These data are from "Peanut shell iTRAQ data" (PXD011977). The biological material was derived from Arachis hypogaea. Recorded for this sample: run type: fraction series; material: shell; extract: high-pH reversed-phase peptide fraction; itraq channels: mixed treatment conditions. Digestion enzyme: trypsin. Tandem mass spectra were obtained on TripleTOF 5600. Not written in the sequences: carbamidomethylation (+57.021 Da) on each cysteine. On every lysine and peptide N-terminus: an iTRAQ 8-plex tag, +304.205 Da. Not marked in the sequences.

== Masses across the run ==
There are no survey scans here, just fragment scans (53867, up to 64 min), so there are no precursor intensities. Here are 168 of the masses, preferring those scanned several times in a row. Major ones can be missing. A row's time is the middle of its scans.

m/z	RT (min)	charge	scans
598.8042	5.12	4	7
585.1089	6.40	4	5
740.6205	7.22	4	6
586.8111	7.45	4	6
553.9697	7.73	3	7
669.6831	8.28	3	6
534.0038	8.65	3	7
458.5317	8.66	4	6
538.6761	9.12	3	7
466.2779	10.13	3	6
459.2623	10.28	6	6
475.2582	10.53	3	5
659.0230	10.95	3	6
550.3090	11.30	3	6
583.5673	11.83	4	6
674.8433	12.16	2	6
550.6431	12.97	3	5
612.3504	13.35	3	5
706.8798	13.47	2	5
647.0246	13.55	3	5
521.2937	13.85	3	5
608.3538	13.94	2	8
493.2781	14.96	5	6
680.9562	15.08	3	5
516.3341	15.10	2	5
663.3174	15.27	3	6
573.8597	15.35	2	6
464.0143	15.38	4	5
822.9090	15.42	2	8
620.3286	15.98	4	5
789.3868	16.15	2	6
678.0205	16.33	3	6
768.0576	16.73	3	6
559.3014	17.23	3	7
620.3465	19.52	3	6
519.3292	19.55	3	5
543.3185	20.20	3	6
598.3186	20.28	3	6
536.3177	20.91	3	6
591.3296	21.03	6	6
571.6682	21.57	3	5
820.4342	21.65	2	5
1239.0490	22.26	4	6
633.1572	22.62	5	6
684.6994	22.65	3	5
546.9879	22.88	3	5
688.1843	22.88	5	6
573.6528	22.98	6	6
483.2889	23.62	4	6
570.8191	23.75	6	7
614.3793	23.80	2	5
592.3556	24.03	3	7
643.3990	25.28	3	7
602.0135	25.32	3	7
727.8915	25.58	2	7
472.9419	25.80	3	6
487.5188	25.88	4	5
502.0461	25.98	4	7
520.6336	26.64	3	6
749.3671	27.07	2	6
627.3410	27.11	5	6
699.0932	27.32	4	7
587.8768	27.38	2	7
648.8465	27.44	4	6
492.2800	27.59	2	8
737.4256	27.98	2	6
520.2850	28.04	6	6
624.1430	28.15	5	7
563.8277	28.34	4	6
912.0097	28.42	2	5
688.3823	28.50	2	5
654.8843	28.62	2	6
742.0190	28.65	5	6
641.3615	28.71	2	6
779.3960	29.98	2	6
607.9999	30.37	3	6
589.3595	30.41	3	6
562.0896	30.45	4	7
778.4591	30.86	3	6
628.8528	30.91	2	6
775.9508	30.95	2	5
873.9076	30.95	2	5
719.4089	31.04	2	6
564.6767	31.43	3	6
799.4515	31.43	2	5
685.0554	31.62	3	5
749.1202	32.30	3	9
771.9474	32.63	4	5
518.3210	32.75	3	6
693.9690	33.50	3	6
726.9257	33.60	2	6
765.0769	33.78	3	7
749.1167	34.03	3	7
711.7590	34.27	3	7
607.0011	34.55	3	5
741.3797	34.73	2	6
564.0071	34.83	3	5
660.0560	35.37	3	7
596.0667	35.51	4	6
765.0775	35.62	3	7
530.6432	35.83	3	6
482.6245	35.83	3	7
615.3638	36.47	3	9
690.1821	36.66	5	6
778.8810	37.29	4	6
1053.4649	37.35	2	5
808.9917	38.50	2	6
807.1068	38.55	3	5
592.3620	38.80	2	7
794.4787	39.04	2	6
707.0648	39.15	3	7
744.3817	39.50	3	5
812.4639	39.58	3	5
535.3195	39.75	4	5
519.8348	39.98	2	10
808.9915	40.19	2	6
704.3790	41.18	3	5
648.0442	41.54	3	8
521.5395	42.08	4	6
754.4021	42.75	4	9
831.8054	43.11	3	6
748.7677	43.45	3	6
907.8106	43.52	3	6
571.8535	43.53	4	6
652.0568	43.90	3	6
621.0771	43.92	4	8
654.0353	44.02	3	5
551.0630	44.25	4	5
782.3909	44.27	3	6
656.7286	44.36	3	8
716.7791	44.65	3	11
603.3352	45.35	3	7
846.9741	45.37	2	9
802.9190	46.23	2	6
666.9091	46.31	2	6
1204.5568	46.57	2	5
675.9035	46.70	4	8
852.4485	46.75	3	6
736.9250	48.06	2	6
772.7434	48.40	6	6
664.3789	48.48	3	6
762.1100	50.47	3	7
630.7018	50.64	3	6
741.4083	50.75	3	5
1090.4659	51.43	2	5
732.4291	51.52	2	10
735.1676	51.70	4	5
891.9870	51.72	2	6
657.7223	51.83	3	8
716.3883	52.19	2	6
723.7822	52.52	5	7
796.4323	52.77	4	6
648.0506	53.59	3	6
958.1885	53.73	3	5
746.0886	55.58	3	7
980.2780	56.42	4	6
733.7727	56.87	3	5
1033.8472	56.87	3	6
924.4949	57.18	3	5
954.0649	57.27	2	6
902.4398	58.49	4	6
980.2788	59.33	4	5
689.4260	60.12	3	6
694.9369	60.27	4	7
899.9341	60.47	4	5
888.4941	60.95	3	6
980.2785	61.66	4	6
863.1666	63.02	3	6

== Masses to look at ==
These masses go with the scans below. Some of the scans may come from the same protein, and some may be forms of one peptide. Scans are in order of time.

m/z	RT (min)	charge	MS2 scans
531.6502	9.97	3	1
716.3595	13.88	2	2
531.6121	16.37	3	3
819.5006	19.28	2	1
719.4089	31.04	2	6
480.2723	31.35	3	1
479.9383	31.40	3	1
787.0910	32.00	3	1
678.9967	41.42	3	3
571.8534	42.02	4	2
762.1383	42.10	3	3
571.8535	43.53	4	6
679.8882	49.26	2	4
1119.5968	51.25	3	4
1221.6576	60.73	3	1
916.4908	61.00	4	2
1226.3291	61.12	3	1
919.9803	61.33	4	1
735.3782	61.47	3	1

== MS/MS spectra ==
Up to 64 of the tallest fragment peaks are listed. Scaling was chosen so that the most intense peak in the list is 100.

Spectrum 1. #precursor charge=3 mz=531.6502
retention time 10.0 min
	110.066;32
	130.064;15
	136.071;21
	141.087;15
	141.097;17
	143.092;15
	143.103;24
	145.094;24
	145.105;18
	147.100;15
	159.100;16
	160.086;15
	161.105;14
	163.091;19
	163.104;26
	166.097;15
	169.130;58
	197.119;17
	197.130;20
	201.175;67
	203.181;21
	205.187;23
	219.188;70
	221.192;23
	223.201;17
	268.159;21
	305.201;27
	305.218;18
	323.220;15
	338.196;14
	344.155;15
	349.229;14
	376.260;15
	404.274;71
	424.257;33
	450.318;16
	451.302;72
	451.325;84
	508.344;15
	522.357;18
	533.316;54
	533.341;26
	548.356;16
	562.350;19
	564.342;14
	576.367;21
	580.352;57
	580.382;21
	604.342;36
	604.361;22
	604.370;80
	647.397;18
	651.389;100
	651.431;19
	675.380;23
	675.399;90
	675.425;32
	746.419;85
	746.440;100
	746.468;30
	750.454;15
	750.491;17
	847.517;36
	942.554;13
Ion assignments:
451.325,y1
580.352,y2
651.389,y3
750.454,y4
847.517,y5
424.257,y5++
404.274,b1
533.316,b2
604.361,b3
675.399,b4
746.440,b5
942.554,b7
562.350,y2-H2O
576.367,a3
647.397,a4
Candidate peptides:
1) VEAAAPVAEK (prob. 0.99)
Protein: Photosystem I reaction center subunit II, chloroplastic (Ahy_B09g100114, A0A444XWW4)

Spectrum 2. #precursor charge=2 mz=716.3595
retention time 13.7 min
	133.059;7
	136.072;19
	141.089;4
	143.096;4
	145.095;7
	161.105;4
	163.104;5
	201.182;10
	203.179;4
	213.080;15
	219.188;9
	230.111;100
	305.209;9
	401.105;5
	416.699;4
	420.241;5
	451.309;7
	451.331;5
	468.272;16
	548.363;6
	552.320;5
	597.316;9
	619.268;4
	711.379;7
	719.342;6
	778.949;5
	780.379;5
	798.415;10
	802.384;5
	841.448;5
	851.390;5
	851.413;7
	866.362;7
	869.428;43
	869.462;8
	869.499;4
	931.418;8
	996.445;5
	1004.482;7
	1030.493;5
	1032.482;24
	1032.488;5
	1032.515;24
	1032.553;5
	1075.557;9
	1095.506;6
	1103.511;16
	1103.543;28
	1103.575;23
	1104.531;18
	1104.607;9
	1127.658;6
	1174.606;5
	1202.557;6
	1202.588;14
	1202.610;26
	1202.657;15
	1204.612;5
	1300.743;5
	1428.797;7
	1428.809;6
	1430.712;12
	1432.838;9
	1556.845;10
Ion assignments:
133.059,y1
230.111,y2
468.272,b1
597.316,b2
869.428,b5
1032.488,b6
1103.543,b7
1202.610,b8
780.379,b4-H2O
851.413,b5-H2O
1174.606,a8
136.072,Imm-Y
305.209,tag ion
Candidate peptides:
1) YENSAYAVPN (prob. 0.99)
Protein: 3-hydroxyisobutyryl-CoA hydrolase (Ahy_A10g050669, A0A445BA00)

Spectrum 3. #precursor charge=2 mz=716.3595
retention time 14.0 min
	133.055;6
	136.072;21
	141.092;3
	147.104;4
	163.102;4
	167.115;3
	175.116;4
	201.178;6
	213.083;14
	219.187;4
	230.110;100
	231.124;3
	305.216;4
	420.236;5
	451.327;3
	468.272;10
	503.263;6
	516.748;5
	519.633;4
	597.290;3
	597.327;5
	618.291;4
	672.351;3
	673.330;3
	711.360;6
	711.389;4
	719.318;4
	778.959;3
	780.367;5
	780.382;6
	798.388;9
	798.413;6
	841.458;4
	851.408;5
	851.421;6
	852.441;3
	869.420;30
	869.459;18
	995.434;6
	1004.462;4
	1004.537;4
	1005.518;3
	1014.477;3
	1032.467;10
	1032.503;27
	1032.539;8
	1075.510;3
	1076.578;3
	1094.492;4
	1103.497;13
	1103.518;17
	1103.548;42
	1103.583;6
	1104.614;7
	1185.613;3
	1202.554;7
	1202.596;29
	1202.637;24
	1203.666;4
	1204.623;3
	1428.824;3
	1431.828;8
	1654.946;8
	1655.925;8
The same precursor as scan 2 and at about the same time. The peaks in common include that scan's b1, b2, b5, b6, b7, b8 and y2.
Ion assignments:
230.110,y2
468.272,b1
597.327,b2
711.360,b3
798.388,b4
869.420,b5
1032.503,b6
1103.518,b7
1202.596,b8
213.083,y2-NH3
780.382,b4-H2O
851.421,b5-H2O
1014.477,b6-H2O
136.072,Imm-Y
Candidate peptides:
1) YENSAYAVPN (prob. 0.99)
Protein: 3-hydroxyisobutyryl-CoA hydrolase (Ahy_A10g050669, A0A445BA00)

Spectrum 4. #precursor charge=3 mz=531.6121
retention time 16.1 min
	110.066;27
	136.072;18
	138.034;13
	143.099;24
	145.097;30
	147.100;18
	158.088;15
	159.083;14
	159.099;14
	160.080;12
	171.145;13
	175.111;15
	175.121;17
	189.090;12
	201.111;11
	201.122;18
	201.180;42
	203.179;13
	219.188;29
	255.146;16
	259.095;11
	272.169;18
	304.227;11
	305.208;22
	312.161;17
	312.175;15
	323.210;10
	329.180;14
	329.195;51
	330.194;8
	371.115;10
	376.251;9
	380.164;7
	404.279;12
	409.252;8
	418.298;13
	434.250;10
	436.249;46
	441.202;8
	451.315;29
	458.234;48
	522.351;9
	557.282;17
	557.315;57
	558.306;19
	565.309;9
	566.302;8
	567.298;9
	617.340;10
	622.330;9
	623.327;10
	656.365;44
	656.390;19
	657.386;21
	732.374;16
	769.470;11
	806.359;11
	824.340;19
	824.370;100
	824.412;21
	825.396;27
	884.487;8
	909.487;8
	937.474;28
Ion assignments:
175.121,y1
272.169,y2
329.195,y3
458.234,y4
557.315,y5
656.365,y6
769.470,y7
884.487,y8
436.249,b1
824.370,b5
937.474,b6
255.146,y2-NH3
312.161,y3-NH3
441.202,y4-NH3
806.359,b5-H2O
Candidate peptides:
1) MEGSDIVVEGPR (prob. 0.99)
Protein: PGR5-like protein (Ahy_A01g002316, A0A445EQI1)

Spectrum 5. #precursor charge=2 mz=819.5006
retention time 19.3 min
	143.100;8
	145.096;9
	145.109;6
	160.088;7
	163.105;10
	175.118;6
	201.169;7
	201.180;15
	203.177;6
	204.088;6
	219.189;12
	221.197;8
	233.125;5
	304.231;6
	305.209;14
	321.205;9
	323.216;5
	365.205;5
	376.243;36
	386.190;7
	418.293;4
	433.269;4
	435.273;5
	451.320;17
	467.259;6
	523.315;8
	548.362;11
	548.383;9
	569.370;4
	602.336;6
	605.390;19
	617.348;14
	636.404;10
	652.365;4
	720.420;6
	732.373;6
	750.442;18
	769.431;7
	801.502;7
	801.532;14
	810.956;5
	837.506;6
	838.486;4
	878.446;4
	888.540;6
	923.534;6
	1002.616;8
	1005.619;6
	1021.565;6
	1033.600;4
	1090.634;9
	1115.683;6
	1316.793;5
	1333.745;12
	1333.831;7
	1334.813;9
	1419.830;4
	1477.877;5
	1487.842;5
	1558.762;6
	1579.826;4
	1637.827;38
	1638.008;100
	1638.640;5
Ion assignments:
451.320,y1
548.362,y2
605.390,y3
801.502,y5
888.540,y6
1115.683,y8
376.243,b1
523.315,b2
636.404,b3
750.442,b4
1033.600,b7
1090.634,b8
305.209,tag ion
Candidate peptides:
1) AFLNSPVGPK (prob. 0.99)
Protein: Mitochondrial pyruvate carrier (Ahy_A09g041939, A0A444XUQ3)

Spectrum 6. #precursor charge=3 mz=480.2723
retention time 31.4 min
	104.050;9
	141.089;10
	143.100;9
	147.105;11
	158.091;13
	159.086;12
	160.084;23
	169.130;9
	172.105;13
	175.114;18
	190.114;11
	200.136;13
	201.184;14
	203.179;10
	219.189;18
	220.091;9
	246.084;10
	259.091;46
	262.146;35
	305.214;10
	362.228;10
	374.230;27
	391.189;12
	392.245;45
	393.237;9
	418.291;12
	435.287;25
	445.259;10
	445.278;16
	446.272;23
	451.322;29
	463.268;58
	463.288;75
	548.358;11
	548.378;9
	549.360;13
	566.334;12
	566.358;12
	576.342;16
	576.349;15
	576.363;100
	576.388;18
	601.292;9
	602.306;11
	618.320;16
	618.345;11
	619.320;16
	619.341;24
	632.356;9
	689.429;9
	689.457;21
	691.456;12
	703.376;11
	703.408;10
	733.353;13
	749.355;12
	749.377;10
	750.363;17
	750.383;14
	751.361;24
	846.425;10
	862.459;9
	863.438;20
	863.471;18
Ion assignments:
262.146,y2
391.189,y3
618.320,y5
749.355,y6
862.459,y7
392.245,b1
463.288,b2
576.363,b3
689.457,b4
158.091,y1-NH3
601.292,y5-NH3
445.278,b2-H2O
435.287,a2
548.378,a3
104.050,Imm-M
305.214,tag ion
619.320,y5 M+1
750.363,y6 M+1
Candidate peptides:
1) SAILMNLESR via the M+1 peak (prob. 0.99)
Protein: Complex III subunit II (Ahy_A03g014535, A0A445DY18)

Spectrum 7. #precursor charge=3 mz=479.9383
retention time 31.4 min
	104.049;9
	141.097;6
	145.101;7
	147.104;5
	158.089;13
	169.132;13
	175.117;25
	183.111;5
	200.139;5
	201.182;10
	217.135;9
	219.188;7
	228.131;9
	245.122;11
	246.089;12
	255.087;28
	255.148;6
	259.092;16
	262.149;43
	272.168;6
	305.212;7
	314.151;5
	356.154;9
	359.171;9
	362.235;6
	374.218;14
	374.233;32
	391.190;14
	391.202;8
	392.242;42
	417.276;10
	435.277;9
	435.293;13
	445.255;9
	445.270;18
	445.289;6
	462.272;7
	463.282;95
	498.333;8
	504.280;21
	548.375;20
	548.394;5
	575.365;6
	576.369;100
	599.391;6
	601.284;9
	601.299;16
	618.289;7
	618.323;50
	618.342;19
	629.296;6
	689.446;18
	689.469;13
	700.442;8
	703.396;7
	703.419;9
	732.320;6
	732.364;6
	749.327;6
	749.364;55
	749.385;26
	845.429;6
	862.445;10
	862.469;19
Ion assignments:
175.117,y1
262.149,y2
391.190,y3
504.280,y4
618.323,y5
749.364,y6
862.445,y7
392.242,b1
463.282,b2
576.369,b3
689.446,b4
245.122,y2-NH3
601.299,y5-NH3
732.320,y6-NH3
845.429,y7-NH3
445.270,b2-H2O
435.293,a2
548.375,a3
246.089,int(MN)
305.212,tag ion
Candidate peptides:
1) SAILMNLESR (prob. 0.99)
Protein: Complex III subunit II (Ahy_A03g014535, A0A445DY18)

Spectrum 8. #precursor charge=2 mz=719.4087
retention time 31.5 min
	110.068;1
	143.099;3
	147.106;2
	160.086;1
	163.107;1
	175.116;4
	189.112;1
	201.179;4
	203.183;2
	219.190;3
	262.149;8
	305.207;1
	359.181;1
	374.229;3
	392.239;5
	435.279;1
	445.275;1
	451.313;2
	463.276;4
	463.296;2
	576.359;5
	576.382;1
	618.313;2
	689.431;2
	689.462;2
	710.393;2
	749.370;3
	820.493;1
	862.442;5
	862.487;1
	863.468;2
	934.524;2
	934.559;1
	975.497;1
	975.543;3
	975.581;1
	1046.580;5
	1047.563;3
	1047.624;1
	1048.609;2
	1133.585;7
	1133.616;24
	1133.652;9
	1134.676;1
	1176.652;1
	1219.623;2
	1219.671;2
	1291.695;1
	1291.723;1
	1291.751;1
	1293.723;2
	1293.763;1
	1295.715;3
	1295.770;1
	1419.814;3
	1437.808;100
The same neutral mass as scan 7, at another charge and at about the same time. The peaks in common include that scan's b2, b3, b4, y1, y2, y5, y6 and y7.
Ion assignments:
175.116,y1
262.149,y2
618.313,y5
749.370,y6
862.442,y7
975.543,y8
1046.580,y9
392.239,b1
463.276,b2
576.359,b3
689.462,b4
820.493,b5
934.524,b6
1047.624,b7
1176.652,b8
445.275,b2-H2O
435.279,a2
710.393,precursor-H2O++
Candidate peptides:
1) SAILMNLESR (prob. 0.99)
Protein: Complex III subunit II (Ahy_A03g014535, A0A445DY18)

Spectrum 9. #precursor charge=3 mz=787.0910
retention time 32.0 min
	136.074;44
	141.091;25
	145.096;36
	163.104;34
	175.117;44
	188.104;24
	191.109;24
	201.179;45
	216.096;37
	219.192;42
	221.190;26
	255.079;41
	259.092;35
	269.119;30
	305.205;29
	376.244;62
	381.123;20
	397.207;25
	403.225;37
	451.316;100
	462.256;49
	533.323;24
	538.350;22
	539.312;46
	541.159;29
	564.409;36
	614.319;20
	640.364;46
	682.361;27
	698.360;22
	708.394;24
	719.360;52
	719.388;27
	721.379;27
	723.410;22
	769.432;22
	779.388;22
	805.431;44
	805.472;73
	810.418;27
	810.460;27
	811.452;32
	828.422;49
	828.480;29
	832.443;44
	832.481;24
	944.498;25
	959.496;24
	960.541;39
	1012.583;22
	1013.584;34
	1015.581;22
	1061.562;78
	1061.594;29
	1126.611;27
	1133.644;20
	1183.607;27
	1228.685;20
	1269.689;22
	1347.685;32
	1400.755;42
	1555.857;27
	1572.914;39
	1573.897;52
Ion assignments:
175.117,y1
719.360,y6
832.443,y7
1061.562,y9
1347.685,y12
376.244,b1
539.312,b2
640.364,b3
1126.611,b8
723.410,b4-H2O
810.418,b5-H2O
136.074,Imm-Y
Candidate peptides:
1) AYTTSIANTATQLQESSIR (prob. 0.99)
Protein: Cytochrome b561 and DOMON domain-containing protein (Ahy_A01g000701, A0A445EL40)

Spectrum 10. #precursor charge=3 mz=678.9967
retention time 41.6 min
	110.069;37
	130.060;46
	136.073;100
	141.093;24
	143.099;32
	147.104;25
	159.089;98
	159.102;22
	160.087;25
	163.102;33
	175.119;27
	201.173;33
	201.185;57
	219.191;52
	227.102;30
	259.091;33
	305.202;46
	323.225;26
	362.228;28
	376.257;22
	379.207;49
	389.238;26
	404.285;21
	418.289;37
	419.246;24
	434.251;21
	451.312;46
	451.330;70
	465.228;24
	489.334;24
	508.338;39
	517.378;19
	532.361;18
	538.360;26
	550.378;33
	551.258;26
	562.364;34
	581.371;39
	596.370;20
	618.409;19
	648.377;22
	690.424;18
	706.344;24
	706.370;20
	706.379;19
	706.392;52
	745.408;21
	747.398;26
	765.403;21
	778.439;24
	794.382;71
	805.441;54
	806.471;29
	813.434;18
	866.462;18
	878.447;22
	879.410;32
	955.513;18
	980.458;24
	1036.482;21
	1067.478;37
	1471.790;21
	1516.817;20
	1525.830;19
Ion assignments:
175.119,y1
379.207,y3
551.258,y5
1067.478,y9
706.370,b4
805.441,b5
136.073,Imm-Y
Candidate peptides:
1) SQGEVYSWGWGDFGR (prob. 0.90)
Protein: RCC1-like domain-containing protein (Ahy_A08g040969, A0A445C178)

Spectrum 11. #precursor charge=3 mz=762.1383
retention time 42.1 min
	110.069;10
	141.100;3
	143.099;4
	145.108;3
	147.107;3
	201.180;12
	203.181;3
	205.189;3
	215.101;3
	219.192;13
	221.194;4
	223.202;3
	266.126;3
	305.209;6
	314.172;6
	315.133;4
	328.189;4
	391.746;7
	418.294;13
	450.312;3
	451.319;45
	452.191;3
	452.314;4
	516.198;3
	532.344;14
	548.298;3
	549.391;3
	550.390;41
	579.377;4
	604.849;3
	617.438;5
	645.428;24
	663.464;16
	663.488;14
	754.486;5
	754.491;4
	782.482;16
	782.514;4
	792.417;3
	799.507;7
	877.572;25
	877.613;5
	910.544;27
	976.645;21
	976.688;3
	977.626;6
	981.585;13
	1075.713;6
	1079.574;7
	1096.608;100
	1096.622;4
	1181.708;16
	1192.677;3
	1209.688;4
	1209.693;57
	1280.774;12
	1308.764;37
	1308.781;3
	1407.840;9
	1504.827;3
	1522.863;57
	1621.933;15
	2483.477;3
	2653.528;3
Ion assignments:
451.319,y1
550.390,y2
663.464,y3
877.572,y5
976.645,y6
1075.713,y7
418.294,b1
532.344,b2
645.428,b3
782.482,b4
391.746,b4++
910.544,b5
981.585,b6
1096.608,b7
1209.688,b8
1308.764,b9
1407.840,b10
1522.863,b11
1621.933,b12
1079.574,b7-NH3
1192.677,b8-NH3
1504.827,b11-H2O
617.438,a3
754.491,a4
1181.708,a8
1280.774,a9
266.126,int(HQ)
314.172,int(VVD)
315.133,int(QAD)
328.189,int(DLV)
452.191,int(HQAD)
110.069,Imm-H
Candidate peptides:
1) INLHQADLVVDVLVK (prob. 0.99)
Protein: Water stress and hypersensitive response domain-containing protein (Ahy_A07g031510, A0A445C427)

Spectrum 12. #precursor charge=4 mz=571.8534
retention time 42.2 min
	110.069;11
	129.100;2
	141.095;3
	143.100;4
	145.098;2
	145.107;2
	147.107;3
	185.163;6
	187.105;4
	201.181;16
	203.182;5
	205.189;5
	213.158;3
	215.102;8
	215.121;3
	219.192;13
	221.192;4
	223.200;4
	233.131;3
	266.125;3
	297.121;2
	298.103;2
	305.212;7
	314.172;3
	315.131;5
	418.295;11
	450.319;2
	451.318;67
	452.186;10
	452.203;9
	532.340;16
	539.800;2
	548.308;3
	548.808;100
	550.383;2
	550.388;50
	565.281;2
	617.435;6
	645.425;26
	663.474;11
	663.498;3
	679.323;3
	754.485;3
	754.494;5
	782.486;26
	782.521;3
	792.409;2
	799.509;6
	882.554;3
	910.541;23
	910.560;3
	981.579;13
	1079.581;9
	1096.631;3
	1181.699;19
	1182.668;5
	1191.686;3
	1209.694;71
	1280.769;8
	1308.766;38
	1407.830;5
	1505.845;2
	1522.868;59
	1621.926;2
The same neutral mass as scan 11, at another charge and at about the same time. The peaks in common include scan 11's b8, b9, b10, b11, b12, y1, y2 and y3.
Ion assignments:
451.318,y1
550.388,y2
663.474,y3
418.295,b1
532.340,b2
645.425,b3
782.486,b4
910.541,b5
981.579,b6
548.808,b7++
1209.694,b8
1308.766,b9
1407.830,b10
1522.868,b11
1621.926,b12
1079.581,b7-NH3
539.800,b7-H2O++
1191.686,b8-H2O
1505.845,b11-NH3
617.435,a3
754.494,a4
882.554,a5
1181.699,a8
1280.769,a9
215.102,int(VD)
266.125,int(HQ)
314.172,int(VVD)
315.131,int(QAD)
452.186,int(HQAD)
110.069,Imm-H
305.212,tag ion
Candidate peptides:
1) INLHQADLVVDVLVK (prob. 0.99)
Protein: Water stress and hypersensitive response domain-containing protein (Ahy_A07g031510, A0A445C427)

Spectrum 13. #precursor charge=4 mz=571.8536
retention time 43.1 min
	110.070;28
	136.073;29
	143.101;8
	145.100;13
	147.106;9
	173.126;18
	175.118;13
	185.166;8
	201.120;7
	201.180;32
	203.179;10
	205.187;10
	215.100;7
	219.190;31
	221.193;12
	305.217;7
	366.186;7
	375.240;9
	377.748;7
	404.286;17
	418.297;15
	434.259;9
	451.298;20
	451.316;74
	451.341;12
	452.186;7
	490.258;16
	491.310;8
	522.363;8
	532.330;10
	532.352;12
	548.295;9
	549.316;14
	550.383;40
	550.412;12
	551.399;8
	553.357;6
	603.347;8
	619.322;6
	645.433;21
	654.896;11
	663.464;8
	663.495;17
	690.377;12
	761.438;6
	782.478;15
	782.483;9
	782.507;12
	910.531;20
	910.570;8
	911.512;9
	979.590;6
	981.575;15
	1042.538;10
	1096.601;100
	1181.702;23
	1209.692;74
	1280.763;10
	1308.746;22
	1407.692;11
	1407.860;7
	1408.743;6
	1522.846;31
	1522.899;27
The same precursor as scan 12. Shared peaks include scan 12's b5, b6, b8, b9, b11, y1, y2 and y3.
Ion assignments:
451.316,y1
550.383,y2
663.464,y3
418.297,b1
532.330,b2
645.433,b3
782.483,b4
910.531,b5
981.575,b6
1096.601,b7
1209.692,b8
1308.746,b9
1522.846,b11
1280.763,a9
215.100,int(VD)
452.186,int(HQAD)
110.070,Imm-H
Candidate peptides:
1) INLHQADLVVDVLVK (prob. 0.99)
Protein: Water stress and hypersensitive response domain-containing protein (Ahy_A07g031510, A0A445C427)

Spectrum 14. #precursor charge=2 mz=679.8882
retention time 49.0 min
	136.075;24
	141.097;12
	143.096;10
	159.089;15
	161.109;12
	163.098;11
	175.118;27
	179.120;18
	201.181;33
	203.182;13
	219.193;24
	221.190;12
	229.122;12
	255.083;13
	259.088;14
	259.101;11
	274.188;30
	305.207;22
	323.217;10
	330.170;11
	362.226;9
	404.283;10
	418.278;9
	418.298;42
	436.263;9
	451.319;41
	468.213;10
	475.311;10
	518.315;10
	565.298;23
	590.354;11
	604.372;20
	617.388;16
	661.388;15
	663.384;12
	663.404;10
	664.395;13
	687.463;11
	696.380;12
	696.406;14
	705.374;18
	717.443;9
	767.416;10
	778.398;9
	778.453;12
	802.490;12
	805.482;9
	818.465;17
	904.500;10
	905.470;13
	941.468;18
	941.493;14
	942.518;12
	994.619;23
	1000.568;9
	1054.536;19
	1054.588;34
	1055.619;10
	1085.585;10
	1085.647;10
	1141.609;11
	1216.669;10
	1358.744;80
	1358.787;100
Ion assignments:
175.118,y1
274.188,y2
663.384,y5
778.398,y6
941.468,y7
418.298,b1
696.380,b3
1085.585,b6
136.075,Imm-Y
Candidate peptides:
1) LYDFLEVR (prob. 0.98)
Protein: Mitochondrial glycoprotein (Ahy_B09g094646, A0A444XBW0)

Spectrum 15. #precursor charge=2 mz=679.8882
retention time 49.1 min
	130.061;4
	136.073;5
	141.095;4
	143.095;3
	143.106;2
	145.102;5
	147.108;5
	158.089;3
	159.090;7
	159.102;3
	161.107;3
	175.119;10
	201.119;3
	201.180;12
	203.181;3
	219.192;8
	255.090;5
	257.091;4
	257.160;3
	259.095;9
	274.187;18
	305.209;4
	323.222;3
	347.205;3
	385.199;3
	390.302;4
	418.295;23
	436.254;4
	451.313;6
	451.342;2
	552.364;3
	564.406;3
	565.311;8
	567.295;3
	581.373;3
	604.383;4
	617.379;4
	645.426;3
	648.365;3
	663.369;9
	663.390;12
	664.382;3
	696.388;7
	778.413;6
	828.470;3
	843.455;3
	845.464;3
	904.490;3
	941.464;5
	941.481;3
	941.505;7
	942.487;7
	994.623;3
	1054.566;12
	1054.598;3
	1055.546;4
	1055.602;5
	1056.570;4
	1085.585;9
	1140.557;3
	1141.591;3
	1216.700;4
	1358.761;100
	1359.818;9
The same precursor as scan 14 and at about the same time. Recurring here: that scan's b1, b3, b6, y1, y2, y5, y6 and y7.
Ion assignments:
175.119,y1
274.187,y2
663.390,y5
778.413,y6
941.481,y7
418.295,b1
696.388,b3
843.455,b4
1085.585,b6
257.160,y2-NH3
390.302,a1
1358.761,precursor
Candidate peptides:
1) LYDFLEVR (prob. 0.99)
Protein: Mitochondrial glycoprotein (Ahy_B09g094646, A0A444XBW0)

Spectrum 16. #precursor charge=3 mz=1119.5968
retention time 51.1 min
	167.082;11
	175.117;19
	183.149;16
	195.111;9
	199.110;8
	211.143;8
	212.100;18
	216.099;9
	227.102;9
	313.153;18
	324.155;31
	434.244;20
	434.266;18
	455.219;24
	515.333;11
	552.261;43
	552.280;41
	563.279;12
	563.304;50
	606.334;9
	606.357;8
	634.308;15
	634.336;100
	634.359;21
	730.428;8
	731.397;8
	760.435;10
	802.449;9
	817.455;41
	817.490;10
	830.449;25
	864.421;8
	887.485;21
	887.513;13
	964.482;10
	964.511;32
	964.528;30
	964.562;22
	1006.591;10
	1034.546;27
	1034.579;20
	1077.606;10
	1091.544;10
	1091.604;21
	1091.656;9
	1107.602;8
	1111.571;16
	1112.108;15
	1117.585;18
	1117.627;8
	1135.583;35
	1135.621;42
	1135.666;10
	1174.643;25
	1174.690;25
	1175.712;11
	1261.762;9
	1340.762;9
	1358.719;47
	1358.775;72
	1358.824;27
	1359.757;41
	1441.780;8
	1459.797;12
Ion assignments:
175.117,y1
515.333,y5
760.435,y8
817.455,y9
964.528,y10
1077.606,y11
1174.643,y12
1358.719,y14
1459.797,y15
1111.571,y22++
563.304,b2
634.336,b3
731.397,b4
830.449,b5
887.485,b6
1034.546,b7
1135.583,b8
1441.780,y15-H2O
1117.585,b8-H2O
606.334,a3
1107.602,a8
216.099,int(TGG)
313.153,int(PNT)
324.155,int(PPE)
Candidate peptides:
1) EEAPVGFTPPELDPNTPSPIFGGSTGGLLR (prob. 0.99)
Protein: Photosystem I reaction center subunit II, chloroplastic (Ahy_B09g100114, A0A444XWW4)

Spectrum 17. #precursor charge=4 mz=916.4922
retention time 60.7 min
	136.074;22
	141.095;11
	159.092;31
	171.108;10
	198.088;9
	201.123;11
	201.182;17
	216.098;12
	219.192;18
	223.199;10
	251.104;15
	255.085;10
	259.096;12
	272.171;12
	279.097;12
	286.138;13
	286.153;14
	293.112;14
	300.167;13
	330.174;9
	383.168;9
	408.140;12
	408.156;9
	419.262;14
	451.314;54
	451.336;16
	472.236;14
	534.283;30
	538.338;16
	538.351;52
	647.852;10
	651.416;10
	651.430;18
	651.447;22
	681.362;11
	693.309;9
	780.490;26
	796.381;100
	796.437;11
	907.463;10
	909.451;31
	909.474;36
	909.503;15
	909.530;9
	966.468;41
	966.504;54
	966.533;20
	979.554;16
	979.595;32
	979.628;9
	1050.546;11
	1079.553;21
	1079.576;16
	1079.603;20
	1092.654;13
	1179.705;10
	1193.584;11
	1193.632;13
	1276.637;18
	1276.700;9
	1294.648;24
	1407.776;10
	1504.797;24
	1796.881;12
Ion assignments:
451.314,y1
538.351,y2
651.430,y3
780.490,y4
979.554,y7
1092.654,y8
1179.705,y9
419.262,b1
534.283,b2
681.362,b3
796.381,b4
909.451,b5
966.468,b6
1079.576,b7
1193.632,b8
1294.648,b9
1276.637,b9-H2O
1796.881,b13-H2O
198.088,int(NT-H2O)
201.123,int(SI)
216.098,int(NT)
251.104,int(DY-CO)
279.097,int(DY)
286.138,int(DLG)
286.153,int(VW)
293.112,int(YE)
408.140,int(DYE)
136.074,Imm-Y
159.092,Imm-W
Candidate peptides:
1) NDFDLGLNTLDYEVWLGDVSIGAAELSK (prob. 0.99)
Protein: a variant or close relative of Water stress and hypersensitive response domain-containing protein (Ahy_A07g031510, A0A445C427)

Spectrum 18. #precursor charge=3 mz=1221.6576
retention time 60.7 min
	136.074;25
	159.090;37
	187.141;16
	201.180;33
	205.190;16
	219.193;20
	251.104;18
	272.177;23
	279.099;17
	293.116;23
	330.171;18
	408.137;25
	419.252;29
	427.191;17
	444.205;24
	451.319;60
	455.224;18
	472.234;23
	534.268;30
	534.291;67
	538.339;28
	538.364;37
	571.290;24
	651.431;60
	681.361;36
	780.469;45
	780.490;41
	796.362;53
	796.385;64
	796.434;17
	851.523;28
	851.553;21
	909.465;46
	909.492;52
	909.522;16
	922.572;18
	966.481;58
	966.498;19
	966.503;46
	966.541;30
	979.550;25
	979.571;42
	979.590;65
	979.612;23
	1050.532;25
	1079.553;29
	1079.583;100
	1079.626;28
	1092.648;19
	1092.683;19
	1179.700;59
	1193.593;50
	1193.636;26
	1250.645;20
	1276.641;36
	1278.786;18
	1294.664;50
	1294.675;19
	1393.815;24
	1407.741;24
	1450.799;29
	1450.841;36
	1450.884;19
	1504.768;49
Same neutral mass as scan 17, in a different charge state and at about the same time. Recurring here: that scan's b6, b7, b9, y1, y3, y7, y8 and y9.
Ion assignments:
451.319,y1
651.431,y3
780.469,y4
851.523,y5
979.571,y7
1092.648,y8
1179.700,y9
1450.799,y12
419.252,b1
534.291,b2
681.361,b3
796.385,b4
909.465,b5
966.481,b6
1079.553,b7
1193.593,b8
1294.664,b9
1407.741,b10
1276.641,b9-H2O
1504.768,b11-H2O
251.104,int(DY-CO)
279.099,int(DY)
408.137,int(DYE)
444.205,int(NTLD)
136.074,Imm-Y
159.090,Imm-W
Candidate peptides:
1) NDFDLGLNTLDYEVWLGDVSIGAAELSK (prob. 0.99)
Protein: a variant or close relative of Water stress and hypersensitive response domain-containing protein (Ahy_A07g031510, A0A445C427)

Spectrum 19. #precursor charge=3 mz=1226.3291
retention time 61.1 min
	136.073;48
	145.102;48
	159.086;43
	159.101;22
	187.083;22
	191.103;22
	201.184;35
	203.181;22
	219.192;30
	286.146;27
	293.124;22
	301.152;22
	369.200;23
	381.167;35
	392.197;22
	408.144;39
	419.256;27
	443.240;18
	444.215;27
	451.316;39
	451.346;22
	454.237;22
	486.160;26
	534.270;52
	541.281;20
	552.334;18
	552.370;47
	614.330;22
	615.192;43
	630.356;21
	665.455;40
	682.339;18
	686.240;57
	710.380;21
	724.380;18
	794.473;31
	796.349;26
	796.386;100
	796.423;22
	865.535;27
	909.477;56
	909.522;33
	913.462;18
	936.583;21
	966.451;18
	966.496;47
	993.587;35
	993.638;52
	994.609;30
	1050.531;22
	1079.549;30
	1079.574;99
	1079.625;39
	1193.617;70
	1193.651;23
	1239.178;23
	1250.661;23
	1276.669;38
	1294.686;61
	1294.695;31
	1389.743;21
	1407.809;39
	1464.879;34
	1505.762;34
Ion assignments:
451.316,y1
552.370,y2
665.455,y3
865.535,y5
936.583,y6
993.587,y7
1407.809,y11
419.256,b1
796.386,b4
909.477,b5
966.496,b6
1079.574,b7
1193.617,b8
1294.686,b9
1276.669,b9-H2O
1389.743,b10-H2O
1505.762,b11-NH3
408.144,int(DYE)
444.215,int(NTLD)
136.073,Imm-Y
Candidate peptides:
1) NDFDLGLNTLDYEVWLGDVSIGAAELTK (prob. 0.90)
Protein: Water stress and hypersensitive response domain-containing protein (Ahy_A07g031510, A0A445C427)

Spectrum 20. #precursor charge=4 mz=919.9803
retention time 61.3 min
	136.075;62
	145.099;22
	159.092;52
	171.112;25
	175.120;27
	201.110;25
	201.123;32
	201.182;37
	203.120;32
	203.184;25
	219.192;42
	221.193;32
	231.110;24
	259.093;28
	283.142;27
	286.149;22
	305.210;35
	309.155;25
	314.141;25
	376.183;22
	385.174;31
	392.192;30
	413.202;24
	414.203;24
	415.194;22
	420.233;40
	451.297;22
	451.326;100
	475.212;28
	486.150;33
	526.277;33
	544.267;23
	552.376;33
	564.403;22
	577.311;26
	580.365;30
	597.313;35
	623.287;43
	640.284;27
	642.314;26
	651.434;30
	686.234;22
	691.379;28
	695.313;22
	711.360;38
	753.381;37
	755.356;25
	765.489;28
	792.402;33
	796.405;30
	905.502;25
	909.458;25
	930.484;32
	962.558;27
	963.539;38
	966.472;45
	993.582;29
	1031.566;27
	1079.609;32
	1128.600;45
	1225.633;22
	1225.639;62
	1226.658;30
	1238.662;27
Same neutral mass as scan 19, in a different charge state and at about the same time. Shared peaks include that scan's b5, y1, y2 and y7.
Ion assignments:
451.326,y1
552.376,y2
993.582,y7
909.458,b5
966.472,b6
136.075,Imm-Y
159.092,Imm-W
305.210,tag ion
Candidate peptides:
1) NDFDLGLNTLDYEVWLGDVSIGAAELTK (prob. 0.60)
Protein: Water stress and hypersensitive response domain-containing protein (Ahy_A07g031510, A0A445C427), if the peptide is right

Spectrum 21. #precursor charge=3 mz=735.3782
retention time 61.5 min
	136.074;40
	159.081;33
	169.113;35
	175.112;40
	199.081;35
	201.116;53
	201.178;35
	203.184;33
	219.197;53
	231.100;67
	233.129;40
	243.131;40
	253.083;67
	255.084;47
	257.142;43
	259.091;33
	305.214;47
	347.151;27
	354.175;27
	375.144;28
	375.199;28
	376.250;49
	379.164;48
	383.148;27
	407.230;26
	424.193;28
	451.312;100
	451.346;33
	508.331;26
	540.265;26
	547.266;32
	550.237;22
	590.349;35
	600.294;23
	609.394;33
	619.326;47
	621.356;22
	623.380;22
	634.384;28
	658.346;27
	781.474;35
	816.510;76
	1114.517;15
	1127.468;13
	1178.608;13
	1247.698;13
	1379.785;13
Ion assignments: none made
Candidate peptides: unidentified

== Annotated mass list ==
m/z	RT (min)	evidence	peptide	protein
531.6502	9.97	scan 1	VEAAAPVAEK	Photosystem I reaction center subunit II, chloroplastic (A0A444XWW4)
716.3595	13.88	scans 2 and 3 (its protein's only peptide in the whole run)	YENSAYAVPN	3-hydroxyisobutyryl-CoA hydrolase (A0A445BA00) (rests on one peptide)
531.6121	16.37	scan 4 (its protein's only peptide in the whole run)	MEGSDIVVEGPR	PGR5-like protein (A0A445EQI1) (rests on one peptide)
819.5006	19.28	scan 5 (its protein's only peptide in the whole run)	AFLNSPVGPK	Mitochondrial pyruvate carrier (A0A444XUQ3) (rests on one peptide)
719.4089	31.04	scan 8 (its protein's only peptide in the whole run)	SAILMNLESR	Complex III subunit II (A0A445DY18) (rests on one peptide)
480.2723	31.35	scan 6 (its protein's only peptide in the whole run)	SAILMNLESR via the M+1 peak	Complex III subunit II (A0A445DY18) (rests on one peptide)
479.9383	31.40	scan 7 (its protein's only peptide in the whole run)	SAILMNLESR	Complex III subunit II (A0A445DY18) (rests on one peptide)
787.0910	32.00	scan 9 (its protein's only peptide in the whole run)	AYTTSIANTATQLQESSIR	Cytochrome b561 and DOMON domain-containing protein (A0A445EL40) (rests on one peptide)
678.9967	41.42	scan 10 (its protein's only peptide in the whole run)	SQGEVYSWGWGDFGR	RCC1-like domain-containing protein (A0A445C178) (rests on one peptide)
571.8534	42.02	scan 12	INLHQADLVVDVLVK	Water stress and hypersensitive response domain-containing protein (A0A445C427)
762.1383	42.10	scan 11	INLHQADLVVDVLVK	Water stress and hypersensitive response domain-containing protein (A0A445C427)
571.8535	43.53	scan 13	INLHQADLVVDVLVK	Water stress and hypersensitive response domain-containing protein (A0A445C427)
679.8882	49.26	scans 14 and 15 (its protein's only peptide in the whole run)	LYDFLEVR	Mitochondrial glycoprotein (A0A444XBW0) (rests on one peptide)
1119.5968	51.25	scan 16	EEAPVGFTPPELDPNTPSPIFGGSTGGLLR	Photosystem I reaction center subunit II, chloroplastic (A0A444XWW4)
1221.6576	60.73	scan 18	NDFDLGLNTLDYEVWLGDVSIGAAELSK	a variant or close relative of Water stress and hypersensitive response domain-containing protein (A0A445C427)
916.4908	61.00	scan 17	NDFDLGLNTLDYEVWLGDVSIGAAELSK	a variant or close relative of Water stress and hypersensitive response domain-containing protein (A0A445C427)
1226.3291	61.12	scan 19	NDFDLGLNTLDYEVWLGDVSIGAAELTK	Water stress and hypersensitive response domain-containing protein (A0A445C427)
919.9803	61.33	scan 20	NDFDLGLNTLDYEVWLGDVSIGAAELTK (uncertain)	Water stress and hypersensitive response domain-containing protein (A0A445C427), if the peptide is right
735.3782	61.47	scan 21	unknown	-

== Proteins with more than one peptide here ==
- Scans 1 and 16: 2 peptides of Photosystem I reaction center subunit II, chloroplastic (Ahy_B09g100114, A0A444XWW4). These scans cover residues 53-92 of its 210 residues.
- Scans 11, 12, 13, 17, 18 and 19: 3 peptides of Water stress and hypersensitive response domain-containing protein (Ahy_A07g031510, A0A445C427) or of its close relatives. Scan 20 may belong here too.